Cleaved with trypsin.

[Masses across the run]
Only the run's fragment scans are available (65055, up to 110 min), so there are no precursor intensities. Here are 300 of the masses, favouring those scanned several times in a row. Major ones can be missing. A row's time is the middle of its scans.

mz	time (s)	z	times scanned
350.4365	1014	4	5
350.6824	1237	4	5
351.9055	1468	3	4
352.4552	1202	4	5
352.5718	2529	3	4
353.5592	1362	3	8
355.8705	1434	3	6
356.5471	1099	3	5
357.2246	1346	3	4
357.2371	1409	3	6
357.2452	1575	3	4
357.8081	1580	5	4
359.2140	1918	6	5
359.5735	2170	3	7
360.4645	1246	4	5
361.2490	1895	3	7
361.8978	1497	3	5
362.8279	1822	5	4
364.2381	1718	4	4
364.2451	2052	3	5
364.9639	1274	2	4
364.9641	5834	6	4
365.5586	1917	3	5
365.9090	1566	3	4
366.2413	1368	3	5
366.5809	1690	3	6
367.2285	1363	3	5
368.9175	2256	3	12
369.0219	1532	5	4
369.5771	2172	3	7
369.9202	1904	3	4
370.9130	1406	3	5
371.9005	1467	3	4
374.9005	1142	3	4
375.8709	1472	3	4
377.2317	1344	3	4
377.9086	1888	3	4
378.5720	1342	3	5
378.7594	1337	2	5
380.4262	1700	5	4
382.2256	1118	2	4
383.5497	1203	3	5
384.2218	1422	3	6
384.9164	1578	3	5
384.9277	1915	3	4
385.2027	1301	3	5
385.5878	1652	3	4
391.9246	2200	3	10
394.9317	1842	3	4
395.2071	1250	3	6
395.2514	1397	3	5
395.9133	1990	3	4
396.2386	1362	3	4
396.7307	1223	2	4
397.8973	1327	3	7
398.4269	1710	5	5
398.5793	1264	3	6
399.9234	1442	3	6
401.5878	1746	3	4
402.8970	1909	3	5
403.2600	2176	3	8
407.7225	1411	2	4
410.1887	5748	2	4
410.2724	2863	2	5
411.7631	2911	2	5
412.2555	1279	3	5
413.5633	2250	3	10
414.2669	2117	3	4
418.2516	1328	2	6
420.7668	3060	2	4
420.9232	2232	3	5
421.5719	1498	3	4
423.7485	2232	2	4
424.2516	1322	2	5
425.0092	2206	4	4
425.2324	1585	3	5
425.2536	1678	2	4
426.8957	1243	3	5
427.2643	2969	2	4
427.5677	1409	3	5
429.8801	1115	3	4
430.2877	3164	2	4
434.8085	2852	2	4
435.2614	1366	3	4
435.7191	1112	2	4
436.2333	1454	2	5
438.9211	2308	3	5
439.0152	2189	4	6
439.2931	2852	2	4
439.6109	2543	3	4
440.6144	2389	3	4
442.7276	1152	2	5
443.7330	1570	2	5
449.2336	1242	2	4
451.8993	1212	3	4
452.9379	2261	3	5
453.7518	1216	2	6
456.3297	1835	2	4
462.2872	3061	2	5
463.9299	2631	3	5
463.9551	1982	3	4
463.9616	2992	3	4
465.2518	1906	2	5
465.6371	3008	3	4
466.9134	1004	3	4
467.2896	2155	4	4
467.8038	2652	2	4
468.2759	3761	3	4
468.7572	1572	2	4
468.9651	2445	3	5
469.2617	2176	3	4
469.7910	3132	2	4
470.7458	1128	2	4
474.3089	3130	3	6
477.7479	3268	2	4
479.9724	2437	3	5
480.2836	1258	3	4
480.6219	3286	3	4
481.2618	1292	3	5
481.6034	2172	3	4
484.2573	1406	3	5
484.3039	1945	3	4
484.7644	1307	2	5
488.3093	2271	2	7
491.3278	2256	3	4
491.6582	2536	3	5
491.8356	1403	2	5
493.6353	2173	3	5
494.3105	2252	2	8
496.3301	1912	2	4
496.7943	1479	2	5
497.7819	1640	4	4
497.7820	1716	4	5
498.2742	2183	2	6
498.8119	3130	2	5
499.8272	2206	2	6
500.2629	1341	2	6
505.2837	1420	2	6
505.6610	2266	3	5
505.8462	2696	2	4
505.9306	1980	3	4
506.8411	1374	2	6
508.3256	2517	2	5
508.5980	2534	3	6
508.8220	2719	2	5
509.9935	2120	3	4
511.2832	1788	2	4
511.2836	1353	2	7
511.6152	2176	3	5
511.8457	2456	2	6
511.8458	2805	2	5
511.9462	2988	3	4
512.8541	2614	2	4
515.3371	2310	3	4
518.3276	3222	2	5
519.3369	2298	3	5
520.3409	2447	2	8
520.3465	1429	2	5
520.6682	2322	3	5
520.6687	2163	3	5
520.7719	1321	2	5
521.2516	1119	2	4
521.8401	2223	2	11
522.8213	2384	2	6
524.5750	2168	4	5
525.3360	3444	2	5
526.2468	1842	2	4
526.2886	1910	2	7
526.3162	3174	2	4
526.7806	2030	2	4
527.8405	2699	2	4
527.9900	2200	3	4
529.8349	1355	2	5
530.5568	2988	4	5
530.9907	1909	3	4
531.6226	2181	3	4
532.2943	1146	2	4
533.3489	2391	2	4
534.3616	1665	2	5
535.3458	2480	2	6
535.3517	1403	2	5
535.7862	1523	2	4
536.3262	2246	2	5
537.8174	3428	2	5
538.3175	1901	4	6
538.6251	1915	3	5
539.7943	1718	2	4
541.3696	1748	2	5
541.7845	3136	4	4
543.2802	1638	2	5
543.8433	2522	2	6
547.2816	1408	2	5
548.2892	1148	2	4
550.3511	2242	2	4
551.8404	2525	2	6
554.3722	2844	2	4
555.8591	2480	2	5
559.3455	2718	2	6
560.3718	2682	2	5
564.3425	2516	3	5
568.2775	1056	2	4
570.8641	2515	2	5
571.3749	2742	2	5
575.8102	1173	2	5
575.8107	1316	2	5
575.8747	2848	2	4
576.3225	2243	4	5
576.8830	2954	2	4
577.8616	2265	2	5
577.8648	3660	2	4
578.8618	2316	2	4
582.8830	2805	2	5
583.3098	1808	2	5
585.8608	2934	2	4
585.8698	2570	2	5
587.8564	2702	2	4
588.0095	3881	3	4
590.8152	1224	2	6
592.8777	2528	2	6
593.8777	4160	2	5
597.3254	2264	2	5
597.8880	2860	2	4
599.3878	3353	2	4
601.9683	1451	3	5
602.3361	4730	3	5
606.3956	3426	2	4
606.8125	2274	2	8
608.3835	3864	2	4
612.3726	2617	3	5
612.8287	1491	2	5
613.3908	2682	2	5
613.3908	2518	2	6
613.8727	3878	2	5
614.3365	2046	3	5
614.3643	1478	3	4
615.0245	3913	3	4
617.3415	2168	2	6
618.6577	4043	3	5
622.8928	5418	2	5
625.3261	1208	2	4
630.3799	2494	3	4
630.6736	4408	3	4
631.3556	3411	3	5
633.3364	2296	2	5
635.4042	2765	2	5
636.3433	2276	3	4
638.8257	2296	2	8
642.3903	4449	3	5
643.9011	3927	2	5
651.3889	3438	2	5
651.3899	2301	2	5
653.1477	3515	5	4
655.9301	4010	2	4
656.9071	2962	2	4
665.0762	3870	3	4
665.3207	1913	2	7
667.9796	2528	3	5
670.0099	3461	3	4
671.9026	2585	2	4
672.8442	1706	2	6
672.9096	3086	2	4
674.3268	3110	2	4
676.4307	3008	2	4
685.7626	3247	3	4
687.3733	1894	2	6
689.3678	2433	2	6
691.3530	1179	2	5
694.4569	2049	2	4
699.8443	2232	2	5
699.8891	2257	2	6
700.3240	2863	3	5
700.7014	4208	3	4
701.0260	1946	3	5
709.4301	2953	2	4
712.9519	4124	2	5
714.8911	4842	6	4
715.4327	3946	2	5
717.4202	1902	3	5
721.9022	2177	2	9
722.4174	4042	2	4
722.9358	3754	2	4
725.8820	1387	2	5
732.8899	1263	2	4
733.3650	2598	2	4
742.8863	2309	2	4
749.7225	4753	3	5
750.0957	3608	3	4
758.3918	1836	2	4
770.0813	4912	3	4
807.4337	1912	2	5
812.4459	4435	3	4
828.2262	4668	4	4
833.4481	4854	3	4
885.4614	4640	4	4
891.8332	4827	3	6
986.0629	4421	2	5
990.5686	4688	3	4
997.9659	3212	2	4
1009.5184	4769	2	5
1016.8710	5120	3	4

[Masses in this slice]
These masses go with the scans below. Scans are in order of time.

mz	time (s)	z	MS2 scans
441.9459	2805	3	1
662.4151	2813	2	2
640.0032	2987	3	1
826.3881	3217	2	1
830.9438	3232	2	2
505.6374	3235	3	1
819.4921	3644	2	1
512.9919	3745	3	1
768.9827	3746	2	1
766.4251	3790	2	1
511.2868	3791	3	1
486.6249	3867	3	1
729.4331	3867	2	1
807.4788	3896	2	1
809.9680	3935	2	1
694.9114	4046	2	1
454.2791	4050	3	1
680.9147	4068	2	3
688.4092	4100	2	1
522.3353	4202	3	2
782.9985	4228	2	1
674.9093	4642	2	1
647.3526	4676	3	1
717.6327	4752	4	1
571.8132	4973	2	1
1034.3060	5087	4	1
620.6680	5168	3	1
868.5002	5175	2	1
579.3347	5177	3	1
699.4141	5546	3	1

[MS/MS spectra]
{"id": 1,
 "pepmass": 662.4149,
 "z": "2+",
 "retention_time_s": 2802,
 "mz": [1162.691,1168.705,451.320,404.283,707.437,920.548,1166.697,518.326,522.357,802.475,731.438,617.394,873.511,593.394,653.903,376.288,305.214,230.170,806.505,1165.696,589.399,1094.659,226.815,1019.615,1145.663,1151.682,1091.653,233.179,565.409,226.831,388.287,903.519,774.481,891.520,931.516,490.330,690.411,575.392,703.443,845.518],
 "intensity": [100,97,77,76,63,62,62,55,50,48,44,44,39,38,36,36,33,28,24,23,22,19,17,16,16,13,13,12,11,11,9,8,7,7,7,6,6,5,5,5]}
Possible peptides:
#1 (+304.21)-VNVNAAK(+304.21), probability 99%
Fragment matches: 451.320 y1; 404.283 b1; 707.437 y4; 920.548 y6; 518.326 b2; 522.357 y2; 802.475 b5; 731.438 b4; 617.394 b3; 873.511 b6; 593.394 y3; 653.903 parent-NH3^2+; 376.288 a1; 305.214 intact tag; 806.505 y5; 589.399 a3; 903.519 y6-NH3; 774.481 a5; 490.330 a2; 690.411 y4-NH3; 703.443 a4; 845.518 a6

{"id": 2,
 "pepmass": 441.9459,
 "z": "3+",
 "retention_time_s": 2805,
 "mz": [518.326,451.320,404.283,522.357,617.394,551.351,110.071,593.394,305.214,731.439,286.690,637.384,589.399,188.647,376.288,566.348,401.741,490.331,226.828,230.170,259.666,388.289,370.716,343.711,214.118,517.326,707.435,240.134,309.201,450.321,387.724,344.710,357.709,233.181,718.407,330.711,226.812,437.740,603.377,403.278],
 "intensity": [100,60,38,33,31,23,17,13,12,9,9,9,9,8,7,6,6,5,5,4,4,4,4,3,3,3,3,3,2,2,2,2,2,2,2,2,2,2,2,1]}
The same neutral mass as scan 1, in a different charge state and at about the same time. Recurring here: that scan's b1, b2, b3, b4, y1, y2, y3 and y4.
Possible peptides:
#1 (+304.21)-VNVNAAK(+304.21), probability 99%
Fragment matches: 518.326 b2; 451.320 y1; 404.283 b1; 522.357 y2; 617.394 b3; 593.394 y3; 305.214 intact tag; 731.439 b4; 589.399 a3; 376.288 a1; 490.331 a2; 214.118 int. NV; 707.435 y4

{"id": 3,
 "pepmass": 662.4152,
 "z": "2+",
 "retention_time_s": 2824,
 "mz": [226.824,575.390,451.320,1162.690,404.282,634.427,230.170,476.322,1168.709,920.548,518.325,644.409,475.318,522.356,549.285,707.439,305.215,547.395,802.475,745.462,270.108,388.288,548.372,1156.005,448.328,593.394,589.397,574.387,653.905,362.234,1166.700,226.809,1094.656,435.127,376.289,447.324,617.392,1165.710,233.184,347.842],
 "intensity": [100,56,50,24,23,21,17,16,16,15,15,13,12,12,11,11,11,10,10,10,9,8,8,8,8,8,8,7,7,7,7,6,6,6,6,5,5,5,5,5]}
The same neutral mass as scan 2, in a different charge state and at about the same time. Shared peaks include scan 2's b1, b2, b3, y1, y2, y3 and y4.
Possible peptides:
#1 (+304.21)-VNVNAAK(+304.21), probability 99%
Fragment matches: 451.320 y1; 404.282 b1; 920.548 y6; 518.325 b2; 522.356 y2; 707.439 y4; 305.215 intact tag; 802.475 b5; 593.394 y3; 589.397 a3; 653.905 parent-NH3^2+; 376.289 a1; 617.392 b3

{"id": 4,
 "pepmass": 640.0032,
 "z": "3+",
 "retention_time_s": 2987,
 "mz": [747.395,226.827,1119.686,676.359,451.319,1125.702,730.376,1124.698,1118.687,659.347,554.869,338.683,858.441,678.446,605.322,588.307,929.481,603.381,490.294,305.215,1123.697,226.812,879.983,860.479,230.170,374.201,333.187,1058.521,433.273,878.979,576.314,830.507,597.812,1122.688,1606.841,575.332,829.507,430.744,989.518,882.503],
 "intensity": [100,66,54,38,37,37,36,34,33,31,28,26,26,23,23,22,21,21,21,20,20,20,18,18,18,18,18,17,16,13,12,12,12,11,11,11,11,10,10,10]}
Possible peptides:
#1 (+304.21)-GNEAAIEAQAAGVEQR, probability 99%
Fragment matches: 747.395 b5; 676.359 b4; 730.376 y7; 659.347 y6; 858.441 y8; 605.322 b3; 588.307 y5; 929.481 y9; 305.215 intact tag; 860.479 b6; 1058.521 y10; 989.518 b7

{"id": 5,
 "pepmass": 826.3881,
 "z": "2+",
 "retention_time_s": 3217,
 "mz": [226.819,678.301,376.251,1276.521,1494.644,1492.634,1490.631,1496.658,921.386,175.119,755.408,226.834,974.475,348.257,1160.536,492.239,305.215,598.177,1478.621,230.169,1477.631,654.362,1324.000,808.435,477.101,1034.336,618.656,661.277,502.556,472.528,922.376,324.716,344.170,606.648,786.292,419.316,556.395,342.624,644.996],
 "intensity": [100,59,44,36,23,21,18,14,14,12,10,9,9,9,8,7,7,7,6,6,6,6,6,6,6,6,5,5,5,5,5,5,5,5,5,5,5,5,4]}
Possible peptides:
#1 (+304.21)-APEEGADGEMWR, probability 90%
Fragment matches: 678.301 y5; 376.251 b1; 1276.521 y11; 921.386 y8; 175.119 y1; 974.475 b7; 348.257 a1; 1160.536 b9; 492.239 y3; 305.215 intact tag; 661.277 y5-NH3; 344.170 y2-NH3

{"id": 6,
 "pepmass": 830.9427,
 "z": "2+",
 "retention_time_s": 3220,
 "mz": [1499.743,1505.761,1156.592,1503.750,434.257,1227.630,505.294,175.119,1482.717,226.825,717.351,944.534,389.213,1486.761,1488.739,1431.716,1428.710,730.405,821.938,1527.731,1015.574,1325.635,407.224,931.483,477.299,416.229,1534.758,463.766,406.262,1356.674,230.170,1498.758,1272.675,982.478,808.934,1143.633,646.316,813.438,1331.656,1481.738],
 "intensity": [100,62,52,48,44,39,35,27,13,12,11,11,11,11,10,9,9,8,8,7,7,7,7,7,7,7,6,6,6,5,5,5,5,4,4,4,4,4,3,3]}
Possible peptides:
#1 (+304.21)-EAPQTLAQEVDR, probability 99%
Fragment matches: 1156.592 y10; 434.257 b1; 1227.630 y11; 505.294 b2; 175.119 y1; 717.351 y6; 944.534 b6; 389.213 y3; 1486.761 b11; 730.405 b4; 821.938 parent-H2O^2+; 1015.574 b7; 931.483 y8; 477.299 a2; 406.262 a1; 1272.675 b9; 1143.633 b8; 646.316 y5; 813.438 b5-H2O

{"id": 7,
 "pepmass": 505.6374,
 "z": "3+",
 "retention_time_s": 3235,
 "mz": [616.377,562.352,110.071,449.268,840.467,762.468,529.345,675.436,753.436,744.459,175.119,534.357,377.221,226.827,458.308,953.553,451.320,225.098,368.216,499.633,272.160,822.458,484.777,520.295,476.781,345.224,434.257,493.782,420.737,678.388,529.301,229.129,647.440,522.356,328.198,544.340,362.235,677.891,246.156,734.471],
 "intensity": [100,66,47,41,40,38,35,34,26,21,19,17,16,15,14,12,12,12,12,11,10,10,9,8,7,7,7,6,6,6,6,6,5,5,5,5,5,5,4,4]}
Possible peptides:
#1 (+304.21)-GSLLSHSAIVAR, probability 99%
Fragment matches: 616.377 y6; 562.352 b3; 110.071 imm H; 449.268 b2; 840.467 y8; 762.468 b5; 529.345 y5; 675.436 b4; 753.436 y7; 744.459 b5-H2O; 175.119 y1; 534.357 a3; 377.221 y7^2+; 458.308 y4; 953.553 y9; 225.098 int. SH; 368.216 y7-H2O^2+; 499.633 parent-H2O^3+; 272.160 int. SAI; 822.458 y8-H2O; 484.777 b7-H2O^2+; 520.295 b8-H2O^2+; 345.224 y3; 493.782 b7^2+; 420.737 y8^2+; 529.301 b8^2+; 229.129 y2-NH3; 647.440 a4; 328.198 y3-NH3; 544.340 b3-H2O; 362.235 b1; 246.156 y2; 734.471 a5

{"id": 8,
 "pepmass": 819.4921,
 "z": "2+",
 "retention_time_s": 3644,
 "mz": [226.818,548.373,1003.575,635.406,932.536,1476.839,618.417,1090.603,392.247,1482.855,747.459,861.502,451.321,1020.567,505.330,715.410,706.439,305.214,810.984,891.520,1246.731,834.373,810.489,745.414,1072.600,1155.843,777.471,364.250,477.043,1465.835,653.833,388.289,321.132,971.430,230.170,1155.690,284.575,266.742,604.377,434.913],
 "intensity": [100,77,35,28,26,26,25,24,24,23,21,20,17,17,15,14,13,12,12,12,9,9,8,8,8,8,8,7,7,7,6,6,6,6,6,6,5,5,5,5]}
Possible peptides:
#1 (+304.21)-SLLENAASPK(+304.21), probability 99%
Fragment matches: 548.373 y2; 1003.575 b7; 635.406 y3; 932.536 b6; 618.417 b3; 1090.603 b8; 392.247 b1; 747.459 b4; 861.502 b5; 451.321 y1; 1020.567 y7; 505.330 b2; 706.439 y4; 305.214 intact tag; 810.984 parent-NH3^2+; 891.520 y6; 1246.731 y9; 810.489 parent-H2O^2+; 1072.600 b8-H2O; 777.471 y5; 364.250 a1

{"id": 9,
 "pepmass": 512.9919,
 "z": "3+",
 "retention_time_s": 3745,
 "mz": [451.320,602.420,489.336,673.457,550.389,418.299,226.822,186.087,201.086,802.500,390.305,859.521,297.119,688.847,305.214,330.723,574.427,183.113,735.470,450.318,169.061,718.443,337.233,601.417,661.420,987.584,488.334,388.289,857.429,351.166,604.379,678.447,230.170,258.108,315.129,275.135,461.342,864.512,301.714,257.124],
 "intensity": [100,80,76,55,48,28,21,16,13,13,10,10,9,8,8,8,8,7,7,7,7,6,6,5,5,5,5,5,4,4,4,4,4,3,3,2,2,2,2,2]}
Possible peptides:
#1 (+304.21)-IAIAEGQVK(+304.21), probability 99%
Fragment matches: 451.320 y1; 602.420 b3; 489.336 b2; 673.457 b4; 550.389 y2; 418.299 b1; 186.087 int. GQ; 201.086 int. AE; 802.500 b5; 390.305 a1; 859.521 b6; 297.119 int. EGQ-H2O; 305.214 intact tag; 574.427 a3; 735.470 y4; 718.443 y4-NH3; 661.420 y3-NH3; 987.584 b7; 678.447 y3; 258.108 int. AEG; 315.129 int. EGQ; 461.342 a2; 864.512 y5

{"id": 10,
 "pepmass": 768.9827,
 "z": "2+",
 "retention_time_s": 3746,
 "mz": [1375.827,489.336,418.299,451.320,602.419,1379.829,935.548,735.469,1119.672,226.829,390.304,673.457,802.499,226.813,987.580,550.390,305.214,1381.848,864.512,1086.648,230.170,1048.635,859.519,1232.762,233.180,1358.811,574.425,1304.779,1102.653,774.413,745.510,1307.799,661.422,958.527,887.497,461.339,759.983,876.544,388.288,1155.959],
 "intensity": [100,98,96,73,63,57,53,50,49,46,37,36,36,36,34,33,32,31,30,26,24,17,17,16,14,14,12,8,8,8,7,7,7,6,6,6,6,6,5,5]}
The same neutral mass as scan 9, at another charge and at about the same time. Shared peaks include that scan's b4, b5, b6, b7, y1, y2, y4 and y5.
Possible peptides:
#1 (+304.21)-IAIAEGQVK(+304.21), probability 99%
Fragment matches: 489.336 b2; 418.299 b1; 451.320 y1; 602.419 b3; 935.548 y6; 735.469 y4; 1119.672 y8; 390.304 a1; 673.457 b4; 802.499 b5; 987.580 b7; 550.390 y2; 305.214 intact tag; 864.512 y5; 1086.648 b8; 1048.635 y7; 859.519 b6; 574.425 a3; 1102.653 y8-NH3; 661.422 y3-NH3; 461.339 a2; 759.983 parent-H2O^2+

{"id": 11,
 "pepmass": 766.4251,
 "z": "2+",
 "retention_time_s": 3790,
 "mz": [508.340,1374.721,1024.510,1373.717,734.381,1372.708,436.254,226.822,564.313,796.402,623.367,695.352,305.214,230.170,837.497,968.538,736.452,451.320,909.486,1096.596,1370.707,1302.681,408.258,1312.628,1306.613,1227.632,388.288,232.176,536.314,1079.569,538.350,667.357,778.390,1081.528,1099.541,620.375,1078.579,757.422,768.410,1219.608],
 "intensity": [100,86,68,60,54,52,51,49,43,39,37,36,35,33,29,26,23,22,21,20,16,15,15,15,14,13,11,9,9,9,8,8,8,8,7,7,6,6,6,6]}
Possible peptides:
#1 (+304.21)-MQMTLDGK(+304.21), probability 99%
Fragment matches: 508.340 y2; 1024.510 b6; 436.254 b1; 564.313 b2; 796.402 b4; 623.367 y3; 695.352 b3; 305.214 intact tag; 837.497 y5; 968.538 y6; 736.452 y4; 451.320 y1; 909.486 b5; 1096.596 y7; 408.258 a1; 536.314 a2; 1079.569 y7-NH3; 667.357 a3; 778.390 b4-H2O; 1081.528 b7; 1078.579 y7-H2O; 757.422 parent-H2O^2+; 768.410 a4

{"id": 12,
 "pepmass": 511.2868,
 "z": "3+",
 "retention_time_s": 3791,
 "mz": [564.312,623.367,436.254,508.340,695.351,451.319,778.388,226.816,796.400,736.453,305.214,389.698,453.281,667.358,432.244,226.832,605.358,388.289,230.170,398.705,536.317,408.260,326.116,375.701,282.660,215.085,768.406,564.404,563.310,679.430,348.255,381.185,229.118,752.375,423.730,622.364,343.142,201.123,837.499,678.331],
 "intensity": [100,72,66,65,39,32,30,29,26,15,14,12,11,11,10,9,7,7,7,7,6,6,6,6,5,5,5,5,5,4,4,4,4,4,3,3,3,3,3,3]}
Same neutral mass as scan 11, in a different charge state and at about the same time. The peaks in common include that scan's b2, b3, b4, y1, y2, y3, y4 and y5.
Possible peptides:
#1 (+304.21)-MQMTLDGK(+304.21), probability 99%
Fragment matches: 564.312 b2; 623.367 y3; 436.254 b1; 508.340 y2; 695.351 b3; 451.319 y1; 778.388 b4-H2O; 796.400 b4; 736.453 y4; 305.214 intact tag; 667.358 a3; 605.358 y3-H2O; 536.317 a2; 408.260 a1; 768.406 a4; 229.118 int. LD; 201.123 int. LD-CO; 837.499 y5; 678.331 b3-NH3

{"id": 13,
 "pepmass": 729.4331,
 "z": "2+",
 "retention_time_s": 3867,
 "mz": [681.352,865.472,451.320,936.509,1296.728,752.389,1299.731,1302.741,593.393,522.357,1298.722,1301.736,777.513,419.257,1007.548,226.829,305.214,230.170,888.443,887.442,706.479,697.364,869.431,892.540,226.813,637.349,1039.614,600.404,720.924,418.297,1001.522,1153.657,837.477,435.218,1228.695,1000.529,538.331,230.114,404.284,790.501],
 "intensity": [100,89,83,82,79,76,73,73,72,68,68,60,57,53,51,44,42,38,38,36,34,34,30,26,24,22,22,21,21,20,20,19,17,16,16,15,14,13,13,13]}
Possible peptides:
#1 (+304.21)-NFDALAAK(+304.21), probability 99%
Fragment matches: 681.352 b3; 865.472 b5; 451.320 y1; 936.509 b6; 752.389 b4; 593.393 y3; 522.357 y2; 777.513 y5; 419.257 b1; 1007.548 b7; 305.214 intact tag; 706.479 y4; 892.540 y6; 1039.614 y7; 720.924 parent-NH3^2+; 837.477 a5; 538.331 a2

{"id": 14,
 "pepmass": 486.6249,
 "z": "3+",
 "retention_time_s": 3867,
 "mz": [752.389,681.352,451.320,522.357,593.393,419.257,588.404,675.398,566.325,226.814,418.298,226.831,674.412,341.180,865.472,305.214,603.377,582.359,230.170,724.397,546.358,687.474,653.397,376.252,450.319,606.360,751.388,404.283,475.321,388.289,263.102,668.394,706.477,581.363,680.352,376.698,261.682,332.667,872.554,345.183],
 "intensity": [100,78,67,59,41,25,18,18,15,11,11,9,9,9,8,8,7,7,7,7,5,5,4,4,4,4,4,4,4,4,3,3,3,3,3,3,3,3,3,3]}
Same neutral mass as scan 13, in a different charge state and at about the same time. Recurring here: scan 13's b1, b3, b4, b5, y1, y2, y3 and y4.
Possible peptides:
#1 (+304.21)-NFDALAAK(+304.21), probability 99%
Fragment matches: 752.389 b4; 681.352 b3; 451.320 y1; 522.357 y2; 593.393 y3; 419.257 b1; 566.325 b2; 865.472 b5; 305.214 intact tag; 724.397 a4; 263.102 int. FD; 706.477 y4; 261.682 y2^2+

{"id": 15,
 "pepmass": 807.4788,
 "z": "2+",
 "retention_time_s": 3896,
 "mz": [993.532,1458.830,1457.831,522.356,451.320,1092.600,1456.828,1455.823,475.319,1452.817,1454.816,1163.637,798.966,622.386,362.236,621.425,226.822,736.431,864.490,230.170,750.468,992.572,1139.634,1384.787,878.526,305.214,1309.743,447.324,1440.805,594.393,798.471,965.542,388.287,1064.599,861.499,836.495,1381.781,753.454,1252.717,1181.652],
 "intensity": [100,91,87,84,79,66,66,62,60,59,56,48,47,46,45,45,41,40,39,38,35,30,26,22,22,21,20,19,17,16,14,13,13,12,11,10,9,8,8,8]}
Possible peptides:
#1 (+304.21)-GLFNQEVAK(+304.21), probability 99%
Fragment matches: 993.532 b6; 522.356 y2; 451.320 y1; 1092.600 b7; 475.319 b2; 1163.637 b8; 798.966 parent-NH3^2+; 622.386 b3; 362.236 b1; 621.425 y3; 736.431 b4; 864.490 b5; 750.468 y4; 992.572 y6; 1139.634 y7; 878.526 y5; 305.214 intact tag; 447.324 a2; 594.393 a3; 798.471 parent-H2O^2+; 965.542 a6; 1064.599 a7; 861.499 y5-NH3; 836.495 a5; 1252.717 y8

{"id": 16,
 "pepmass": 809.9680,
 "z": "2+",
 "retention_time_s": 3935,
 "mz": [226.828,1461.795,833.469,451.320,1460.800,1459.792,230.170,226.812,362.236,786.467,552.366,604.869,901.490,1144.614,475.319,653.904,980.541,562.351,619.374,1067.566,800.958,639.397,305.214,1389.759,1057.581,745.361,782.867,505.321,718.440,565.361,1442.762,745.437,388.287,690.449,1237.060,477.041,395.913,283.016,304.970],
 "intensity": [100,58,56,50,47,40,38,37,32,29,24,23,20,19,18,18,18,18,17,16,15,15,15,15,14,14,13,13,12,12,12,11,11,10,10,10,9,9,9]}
Possible peptides:
#1 (+304.21)-GLSGVDFSTK(+304.21), probability 99%
Fragment matches: 833.469 b6; 451.320 y1; 362.236 b1; 786.467 y4; 552.366 y2; 901.490 y5; 1144.614 y8; 475.319 b2; 980.541 b7; 562.351 b3; 619.374 b4; 1067.566 b8; 800.958 parent-H2O^2+; 639.397 y3; 305.214 intact tag; 1057.581 y7; 718.440 b5; 690.449 a5

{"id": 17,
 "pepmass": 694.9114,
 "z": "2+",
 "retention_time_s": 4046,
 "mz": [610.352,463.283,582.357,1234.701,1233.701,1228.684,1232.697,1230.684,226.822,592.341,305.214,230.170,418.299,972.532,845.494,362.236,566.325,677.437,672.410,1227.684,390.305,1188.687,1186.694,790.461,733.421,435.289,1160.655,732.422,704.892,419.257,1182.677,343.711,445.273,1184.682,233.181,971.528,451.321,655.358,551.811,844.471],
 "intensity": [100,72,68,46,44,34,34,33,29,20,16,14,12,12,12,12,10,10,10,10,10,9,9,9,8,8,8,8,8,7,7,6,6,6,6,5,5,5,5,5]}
Possible peptides:
#1 (+304.21)-IQS(+27.99)AIQAVAR, probability 40%
#2 something else, probability 60%
Fragment matches: 305.214 intact tag; 418.299 b1; 845.494 b5; 390.305 a1; 732.422 b4; 971.528 y9

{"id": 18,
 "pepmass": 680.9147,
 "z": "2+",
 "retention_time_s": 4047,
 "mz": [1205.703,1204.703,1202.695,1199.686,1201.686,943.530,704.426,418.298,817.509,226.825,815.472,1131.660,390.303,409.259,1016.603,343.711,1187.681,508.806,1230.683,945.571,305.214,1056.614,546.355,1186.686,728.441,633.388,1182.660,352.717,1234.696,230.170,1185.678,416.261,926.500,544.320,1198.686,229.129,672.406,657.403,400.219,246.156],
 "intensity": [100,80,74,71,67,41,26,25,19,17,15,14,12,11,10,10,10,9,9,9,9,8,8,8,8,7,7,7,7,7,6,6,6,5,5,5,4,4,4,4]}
Possible peptides:
#1 (+304.21)-IQSAIQAVAR, probability 99%
Fragment matches: 943.530 y9; 704.426 b4; 418.298 b1; 817.509 b5; 815.472 y8; 390.303 a1; 1016.603 b7; 945.571 b6; 305.214 intact tag; 546.355 b2; 728.441 y7; 633.388 b3; 416.261 y4; 926.500 y9-NH3; 544.320 y5; 229.129 y2-NH3; 672.406 parent-NH3^2+; 657.403 y6; 400.219 int. QSAI; 246.156 y2

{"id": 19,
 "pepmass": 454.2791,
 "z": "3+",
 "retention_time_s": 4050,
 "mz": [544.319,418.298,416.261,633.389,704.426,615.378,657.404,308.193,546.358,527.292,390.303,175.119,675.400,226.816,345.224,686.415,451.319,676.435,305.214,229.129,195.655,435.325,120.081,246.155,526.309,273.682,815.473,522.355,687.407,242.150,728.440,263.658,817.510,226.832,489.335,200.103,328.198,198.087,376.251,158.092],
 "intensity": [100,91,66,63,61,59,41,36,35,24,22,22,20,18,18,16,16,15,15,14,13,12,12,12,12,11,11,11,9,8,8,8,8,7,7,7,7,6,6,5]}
The same neutral mass as scan 18, at another charge and at about the same time. Shared peaks include scan 18's b4, b5, y2, y4, y5, y6, y7 and y8.
Possible peptides:
#1 (+304.21)-IQSAIQAVAR, probability 99%
Fragment matches: 544.319 y5; 418.298 b1; 416.261 y4; 633.389 b3; 704.426 b4; 615.378 b3-H2O; 657.404 y6; 546.358 b2; 527.292 y5-NH3; 390.303 a1; 175.119 y1; 345.224 y3; 686.415 b4-H2O; 676.435 a4; 305.214 intact tag; 229.129 y2-NH3; 246.155 y2; 815.473 y8; 242.150 int. IQ; 728.440 y7; 817.510 b5; 200.103 int. QA; 328.198 y3-NH3; 158.092 y1-NH3

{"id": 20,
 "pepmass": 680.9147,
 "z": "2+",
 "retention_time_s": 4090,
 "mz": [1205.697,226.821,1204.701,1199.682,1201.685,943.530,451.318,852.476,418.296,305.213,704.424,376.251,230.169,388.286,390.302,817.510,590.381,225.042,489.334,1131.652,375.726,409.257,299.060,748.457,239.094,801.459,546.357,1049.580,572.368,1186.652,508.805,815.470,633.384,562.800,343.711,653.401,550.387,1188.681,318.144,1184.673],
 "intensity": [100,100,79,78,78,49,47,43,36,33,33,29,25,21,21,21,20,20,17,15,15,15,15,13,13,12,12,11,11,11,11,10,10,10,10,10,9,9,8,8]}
Same precursor as scan 18. Recurring here: that scan's b1, b2, b3, b4, b5, y8 and y9.
Possible peptides:
#1 (+304.21)-IQSAIQAVAR, probability 99%
Fragment matches: 943.530 y9; 418.296 b1; 305.213 intact tag; 704.424 b4; 390.302 a1; 817.510 b5; 546.357 b2; 815.470 y8; 633.384 b3

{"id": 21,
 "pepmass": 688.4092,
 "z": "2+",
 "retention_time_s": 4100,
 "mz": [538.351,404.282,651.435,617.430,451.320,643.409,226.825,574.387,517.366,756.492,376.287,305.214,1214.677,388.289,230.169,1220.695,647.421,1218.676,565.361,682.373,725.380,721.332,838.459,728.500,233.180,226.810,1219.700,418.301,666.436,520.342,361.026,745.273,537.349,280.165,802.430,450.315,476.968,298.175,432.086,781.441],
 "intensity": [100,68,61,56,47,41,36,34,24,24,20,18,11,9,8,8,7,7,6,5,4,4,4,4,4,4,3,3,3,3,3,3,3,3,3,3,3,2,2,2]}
Possible peptides:
#1 (+304.21)-VIGC(+47.98)LSK(+304.21), probability 90%
Fragment matches: 538.351 y2; 404.282 b1; 651.435 y3; 451.320 y1; 574.387 b3; 517.366 b2; 376.287 a1; 305.214 intact tag; 725.380 b4; 838.459 b5; 520.342 y2-H2O; 802.430 y4

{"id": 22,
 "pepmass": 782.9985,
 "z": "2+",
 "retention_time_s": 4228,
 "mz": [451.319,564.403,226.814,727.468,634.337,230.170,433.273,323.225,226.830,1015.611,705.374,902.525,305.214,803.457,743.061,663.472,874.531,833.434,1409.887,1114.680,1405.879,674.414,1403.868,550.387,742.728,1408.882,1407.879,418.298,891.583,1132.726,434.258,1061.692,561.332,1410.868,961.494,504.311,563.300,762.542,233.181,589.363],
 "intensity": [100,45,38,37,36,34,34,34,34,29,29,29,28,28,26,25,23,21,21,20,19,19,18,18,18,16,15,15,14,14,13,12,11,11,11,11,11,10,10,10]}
Possible peptides:
#1 (+304.21)-QAGIEVLVK(+304.21), probability 99%
Fragment matches: 451.319 y1; 433.273 b1; 1015.611 b7; 902.525 b6; 305.214 intact tag; 803.457 b5; 663.472 y3; 874.531 a6; 1114.680 b8; 674.414 b4; 550.387 y2; 891.583 y5; 1132.726 y8; 1061.692 y7; 561.332 b3; 504.311 b2; 762.542 y4

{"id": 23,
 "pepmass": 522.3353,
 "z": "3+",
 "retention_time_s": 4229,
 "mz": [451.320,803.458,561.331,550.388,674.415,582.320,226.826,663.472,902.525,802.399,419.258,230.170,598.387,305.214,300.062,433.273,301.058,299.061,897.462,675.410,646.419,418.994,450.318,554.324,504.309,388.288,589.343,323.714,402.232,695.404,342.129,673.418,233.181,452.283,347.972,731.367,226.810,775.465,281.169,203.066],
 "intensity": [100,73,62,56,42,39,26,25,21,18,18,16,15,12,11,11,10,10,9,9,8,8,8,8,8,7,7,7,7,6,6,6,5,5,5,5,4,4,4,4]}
The same neutral mass as scan 22, in a different charge state and at about the same time. Shared peaks include that scan's b2, b3, b4, b5, b6, y1, y2 and y3.
Possible peptides:
#1 (+304.21)-QAGIEVLVK(+304.21), probability 99%
Fragment matches: 451.320 y1; 803.458 b5; 561.331 b3; 550.388 y2; 674.415 b4; 663.472 y3; 902.525 b6; 305.214 intact tag; 433.273 b1; 646.419 a4; 504.309 b2; 775.465 a5

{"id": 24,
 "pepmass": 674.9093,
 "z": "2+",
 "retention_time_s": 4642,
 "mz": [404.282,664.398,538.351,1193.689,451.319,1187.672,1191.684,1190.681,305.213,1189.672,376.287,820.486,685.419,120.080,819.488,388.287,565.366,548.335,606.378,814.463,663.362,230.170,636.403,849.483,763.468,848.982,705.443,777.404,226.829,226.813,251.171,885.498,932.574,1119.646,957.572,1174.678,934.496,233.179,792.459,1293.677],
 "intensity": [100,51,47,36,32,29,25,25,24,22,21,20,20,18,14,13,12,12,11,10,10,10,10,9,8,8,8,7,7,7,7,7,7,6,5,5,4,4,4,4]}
Possible peptides:
#1 (+304.21)-STIVNLLER, probability 90%
Fragment matches: 305.213 intact tag; 819.488 b5; 606.378 b3; 705.443 b4; 932.574 b6; 957.572 y8

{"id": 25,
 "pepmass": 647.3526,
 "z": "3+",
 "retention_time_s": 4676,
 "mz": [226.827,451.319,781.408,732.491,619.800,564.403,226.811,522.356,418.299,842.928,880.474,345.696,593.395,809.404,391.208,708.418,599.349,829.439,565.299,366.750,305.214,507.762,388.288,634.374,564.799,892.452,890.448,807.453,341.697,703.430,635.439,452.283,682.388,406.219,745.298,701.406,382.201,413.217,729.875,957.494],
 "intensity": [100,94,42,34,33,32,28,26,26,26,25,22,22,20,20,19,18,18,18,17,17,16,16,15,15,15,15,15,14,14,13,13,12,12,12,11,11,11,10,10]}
Possible peptides:
#1 (+304.21)-FFTEQGAFDAAK(+304.21), probability 99%
Fragment matches: 451.319 y1; 522.356 y2; 593.395 y3; 708.418 y4; 599.349 b2; 829.439 b4; 305.214 intact tag; 452.283 b1; 682.388 b3-H2O; 957.494 b5
Probable second peptide in the scan: (+304.21)-ISEM(+15.99)VVLDPALK(+304.21), 3+, precursor 647.05. Ions: 564.403 y2; 634.374 b3; 635.439 y3; 732.491 y4; 781.408 b4; 880.474 b5

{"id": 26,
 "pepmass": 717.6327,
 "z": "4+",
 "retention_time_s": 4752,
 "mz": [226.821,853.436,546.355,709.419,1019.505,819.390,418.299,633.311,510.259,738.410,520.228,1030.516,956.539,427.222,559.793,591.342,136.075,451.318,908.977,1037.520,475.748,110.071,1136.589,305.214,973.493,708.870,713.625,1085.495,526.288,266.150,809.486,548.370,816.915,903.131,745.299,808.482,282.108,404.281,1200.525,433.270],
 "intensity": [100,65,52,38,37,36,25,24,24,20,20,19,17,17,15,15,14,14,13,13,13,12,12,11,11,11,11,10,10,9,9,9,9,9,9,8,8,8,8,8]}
Possible peptides:
#1 (+304.21)-LQYVNEALK(+304.21)DEHWIC(+57.02)GQR, probability 99%
Fragment matches: 546.355 b2; 709.419 b3; 819.390 y6; 418.299 b1; 633.311 y5; 520.228 y4; 1030.516 y14^2+; 956.539 b11^2+; 136.075 imm Y; 908.977 y12^2+; 110.071 imm H; 305.214 intact tag; 973.493 y13^2+; 1085.495 y8; 816.915 y10^2+; 808.482 b4; 1200.525 y9

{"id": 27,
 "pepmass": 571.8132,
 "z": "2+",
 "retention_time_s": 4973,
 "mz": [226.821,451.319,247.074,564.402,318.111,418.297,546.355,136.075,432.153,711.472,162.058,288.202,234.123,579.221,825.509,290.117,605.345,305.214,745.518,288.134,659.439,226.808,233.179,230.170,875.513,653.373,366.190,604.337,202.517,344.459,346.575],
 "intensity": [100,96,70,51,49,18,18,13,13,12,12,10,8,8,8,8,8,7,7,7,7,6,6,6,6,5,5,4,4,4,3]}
Possible peptides:
#1 (+42.01)-M(+15.99)AGFNIK(+304.21), probability 90%
Fragment matches: 451.319 y1; 564.402 y2; 318.111 b3; 162.058 a1; 579.221 b5; 825.509 y4; 290.117 a3; 305.214 intact tag

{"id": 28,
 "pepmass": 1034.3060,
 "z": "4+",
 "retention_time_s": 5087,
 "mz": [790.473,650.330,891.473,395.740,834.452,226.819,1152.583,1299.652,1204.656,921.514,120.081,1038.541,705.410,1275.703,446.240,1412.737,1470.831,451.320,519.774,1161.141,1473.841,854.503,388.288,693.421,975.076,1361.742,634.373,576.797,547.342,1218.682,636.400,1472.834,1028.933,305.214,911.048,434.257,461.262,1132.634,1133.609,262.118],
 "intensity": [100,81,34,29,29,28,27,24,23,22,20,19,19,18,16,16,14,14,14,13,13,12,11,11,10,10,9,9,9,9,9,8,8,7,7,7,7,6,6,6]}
Possible peptides:
#1 (+304.21)-ELSAEGFNFIGTGVSGGEEGALK(+304.21)GPSIMPGGQK(+304.21), probability 99%
Fragment matches: 790.473 y5; 891.473 b6; 395.740 y5^2+; 834.452 b5; 1152.583 b8; 1299.652 b9; 1204.656 y19^2+; 921.514 y6; 120.081 imm F; 1038.541 b7; 705.410 b4; 1275.703 y10; 1412.737 b10; 451.320 y1; 1161.141 y18^2+; 854.503 y11^2+; 693.421 y4; 975.076 y14^2+; 1361.742 y23^2+; 634.373 b3; 547.342 b2; 1218.682 y9; 636.400 y3; 305.214 intact tag; 911.048 y12^2+; 434.257 b1; 461.262 y6^2+; 1132.634 y17^2+; 262.118 int. FN

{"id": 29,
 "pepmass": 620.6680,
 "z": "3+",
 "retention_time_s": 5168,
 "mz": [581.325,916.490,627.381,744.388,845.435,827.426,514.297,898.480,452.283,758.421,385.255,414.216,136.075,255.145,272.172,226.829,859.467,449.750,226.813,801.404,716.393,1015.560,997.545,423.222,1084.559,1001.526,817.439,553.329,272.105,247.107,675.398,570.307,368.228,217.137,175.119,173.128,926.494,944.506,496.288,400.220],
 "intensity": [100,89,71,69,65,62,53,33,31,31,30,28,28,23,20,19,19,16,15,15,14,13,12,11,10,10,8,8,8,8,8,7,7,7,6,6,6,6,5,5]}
Possible peptides:
#1 (+304.21)-FEYTVGTMIELPR, probability 99%
Fragment matches: 581.325 b2; 916.490 y8; 627.381 y5; 744.388 b3; 845.435 b4; 827.426 b4-H2O; 514.297 y4; 898.480 y8-H2O; 452.283 b1; 758.421 y6; 385.255 y3; 136.075 imm Y; 255.145 y2-NH3; 272.172 y2; 859.467 y7; 716.393 a3; 1015.560 y9; 997.545 y9-H2O; 1084.559 b7-H2O; 1001.526 b6; 817.439 a4; 553.329 a2; 368.228 y3-NH3; 175.119 y1; 926.494 b5-H2O; 944.506 b5; 496.288 y4-H2O

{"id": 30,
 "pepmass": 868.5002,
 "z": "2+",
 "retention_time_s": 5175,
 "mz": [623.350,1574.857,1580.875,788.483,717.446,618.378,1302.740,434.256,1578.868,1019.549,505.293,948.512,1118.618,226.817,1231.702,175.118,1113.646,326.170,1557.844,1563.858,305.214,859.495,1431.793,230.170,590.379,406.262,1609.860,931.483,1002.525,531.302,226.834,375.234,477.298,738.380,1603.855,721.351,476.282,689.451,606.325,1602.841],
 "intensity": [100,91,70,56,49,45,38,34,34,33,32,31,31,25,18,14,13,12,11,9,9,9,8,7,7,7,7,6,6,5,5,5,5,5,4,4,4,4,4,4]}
Possible peptides:
#1 (+304.21)-EALVAPLDFTSLR, probability 99%
Fragment matches: 623.350 y5; 788.483 b5; 717.446 b4; 618.378 b3; 1302.740 y12; 434.256 b1; 1019.549 y9; 505.293 b2; 948.512 y8; 1118.618 y10; 1231.702 y11; 175.118 y1; 1113.646 b8; 326.170 int. PLD; 305.214 intact tag; 859.495 parent-H2O^2+; 590.379 a3; 406.262 a1; 931.483 y8-NH3; 1002.525 y9-NH3; 375.234 y3; 477.298 a2; 738.380 y6; 721.351 y6-NH3; 476.282 y4; 689.451 a4; 606.325 y5-NH3

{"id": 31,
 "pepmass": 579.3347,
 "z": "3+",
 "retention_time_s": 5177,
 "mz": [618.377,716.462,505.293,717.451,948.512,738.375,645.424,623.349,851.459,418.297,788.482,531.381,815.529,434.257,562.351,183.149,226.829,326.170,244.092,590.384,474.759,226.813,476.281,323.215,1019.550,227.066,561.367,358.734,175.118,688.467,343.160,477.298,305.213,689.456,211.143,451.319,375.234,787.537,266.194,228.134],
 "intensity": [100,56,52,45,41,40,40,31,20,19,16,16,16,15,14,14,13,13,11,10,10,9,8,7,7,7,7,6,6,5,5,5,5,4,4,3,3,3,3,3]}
Same neutral mass as scan 30, at another charge and at about the same time. The peaks in common include scan 30's b5, y1, y3, y4, y5, y6, y8 and y9.
Possible peptides:
#1 (+304.21)-EALVAPLDFTSLR, probability 99%
Fragment matches: 618.377 b3; 505.293 b2; 717.451 b4; 948.512 y8; 738.375 y6; 623.349 y5; 851.459 y7; 788.482 b5; 434.257 b1; 183.149 int. PL-CO; 326.170 int. PLD; 590.384 a3; 474.759 y8^2+; 476.281 y4; 1019.550 y9; 175.118 y1; 477.298 a2; 305.213 intact tag; 211.143 int. PL; 375.234 y3

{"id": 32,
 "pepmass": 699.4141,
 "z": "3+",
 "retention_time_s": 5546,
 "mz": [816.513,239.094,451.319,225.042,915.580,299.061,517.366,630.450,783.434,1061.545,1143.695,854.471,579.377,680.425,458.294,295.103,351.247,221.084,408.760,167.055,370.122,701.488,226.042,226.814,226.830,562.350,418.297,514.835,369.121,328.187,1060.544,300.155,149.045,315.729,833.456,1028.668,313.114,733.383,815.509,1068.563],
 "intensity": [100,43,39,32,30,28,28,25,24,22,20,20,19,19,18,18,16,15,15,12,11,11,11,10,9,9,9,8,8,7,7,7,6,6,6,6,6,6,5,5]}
Possible peptides:
#1 (+304.21)-LVLADVLDVACTQK(+304.21), probability 99%
Fragment matches: 816.513 b5; 451.319 y1; 915.580 b6; 517.366 b2; 630.450 b3; 783.434 y4; 1143.695 b8; 854.471 y5; 579.377 y2; 680.425 y3; 701.488 b4; 562.350 y2-NH3; 418.297 b1; 328.187 int. DVL; 300.155 int. LAD; 1028.668 b7; 1068.563 y7

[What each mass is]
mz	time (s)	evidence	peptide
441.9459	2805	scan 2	(+304.21)-VNVNAAK(+304.21)
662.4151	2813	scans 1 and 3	(+304.21)-VNVNAAK(+304.21)
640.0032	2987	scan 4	(+304.21)-GNEAAIEAQAAGVEQR
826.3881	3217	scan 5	(+304.21)-APEEGADGEMWR
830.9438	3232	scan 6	(+304.21)-EAPQTLAQEVDR
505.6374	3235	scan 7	(+304.21)-GSLLSHSAIVAR
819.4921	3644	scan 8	(+304.21)-SLLENAASPK(+304.21)
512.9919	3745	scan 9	(+304.21)-IAIAEGQVK(+304.21)
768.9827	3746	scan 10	(+304.21)-IAIAEGQVK(+304.21)
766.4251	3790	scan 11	(+304.21)-MQMTLDGK(+304.21)
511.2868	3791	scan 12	(+304.21)-MQMTLDGK(+304.21)
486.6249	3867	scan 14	(+304.21)-NFDALAAK(+304.21)
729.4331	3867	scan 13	(+304.21)-NFDALAAK(+304.21)
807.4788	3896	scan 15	(+304.21)-GLFNQEVAK(+304.21)
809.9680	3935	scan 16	(+304.21)-GLSGVDFSTK(+304.21)
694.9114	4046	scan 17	(+304.21)-IQS(+27.99)AIQAVAR (only a guess)
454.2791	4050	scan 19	(+304.21)-IQSAIQAVAR
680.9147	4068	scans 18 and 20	(+304.21)-IQSAIQAVAR
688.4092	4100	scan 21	(+304.21)-VIGC(+47.98)LSK(+304.21)
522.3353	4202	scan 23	(+304.21)-QAGIEVLVK(+304.21)
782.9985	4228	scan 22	(+304.21)-QAGIEVLVK(+304.21)
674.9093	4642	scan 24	(+304.21)-STIVNLLER
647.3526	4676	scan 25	(+304.21)-FFTEQGAFDAAK(+304.21)
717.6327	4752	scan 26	(+304.21)-LQYVNEALK(+304.21)DEHWIC(+57.02)GQR
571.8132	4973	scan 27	(+42.01)-M(+15.99)AGFNIK(+304.21)
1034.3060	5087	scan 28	(+304.21)-ELSAEGFNFIGTGVSGGEEGALK(+304.21)GPSIMPGGQK(+304.21)
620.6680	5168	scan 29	(+304.21)-FEYTVGTMIELPR
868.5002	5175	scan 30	(+304.21)-EALVAPLDFTSLR
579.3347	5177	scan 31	(+304.21)-EALVAPLDFTSLR
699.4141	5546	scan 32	(+304.21)-LVLADVLDVACTQK(+304.21)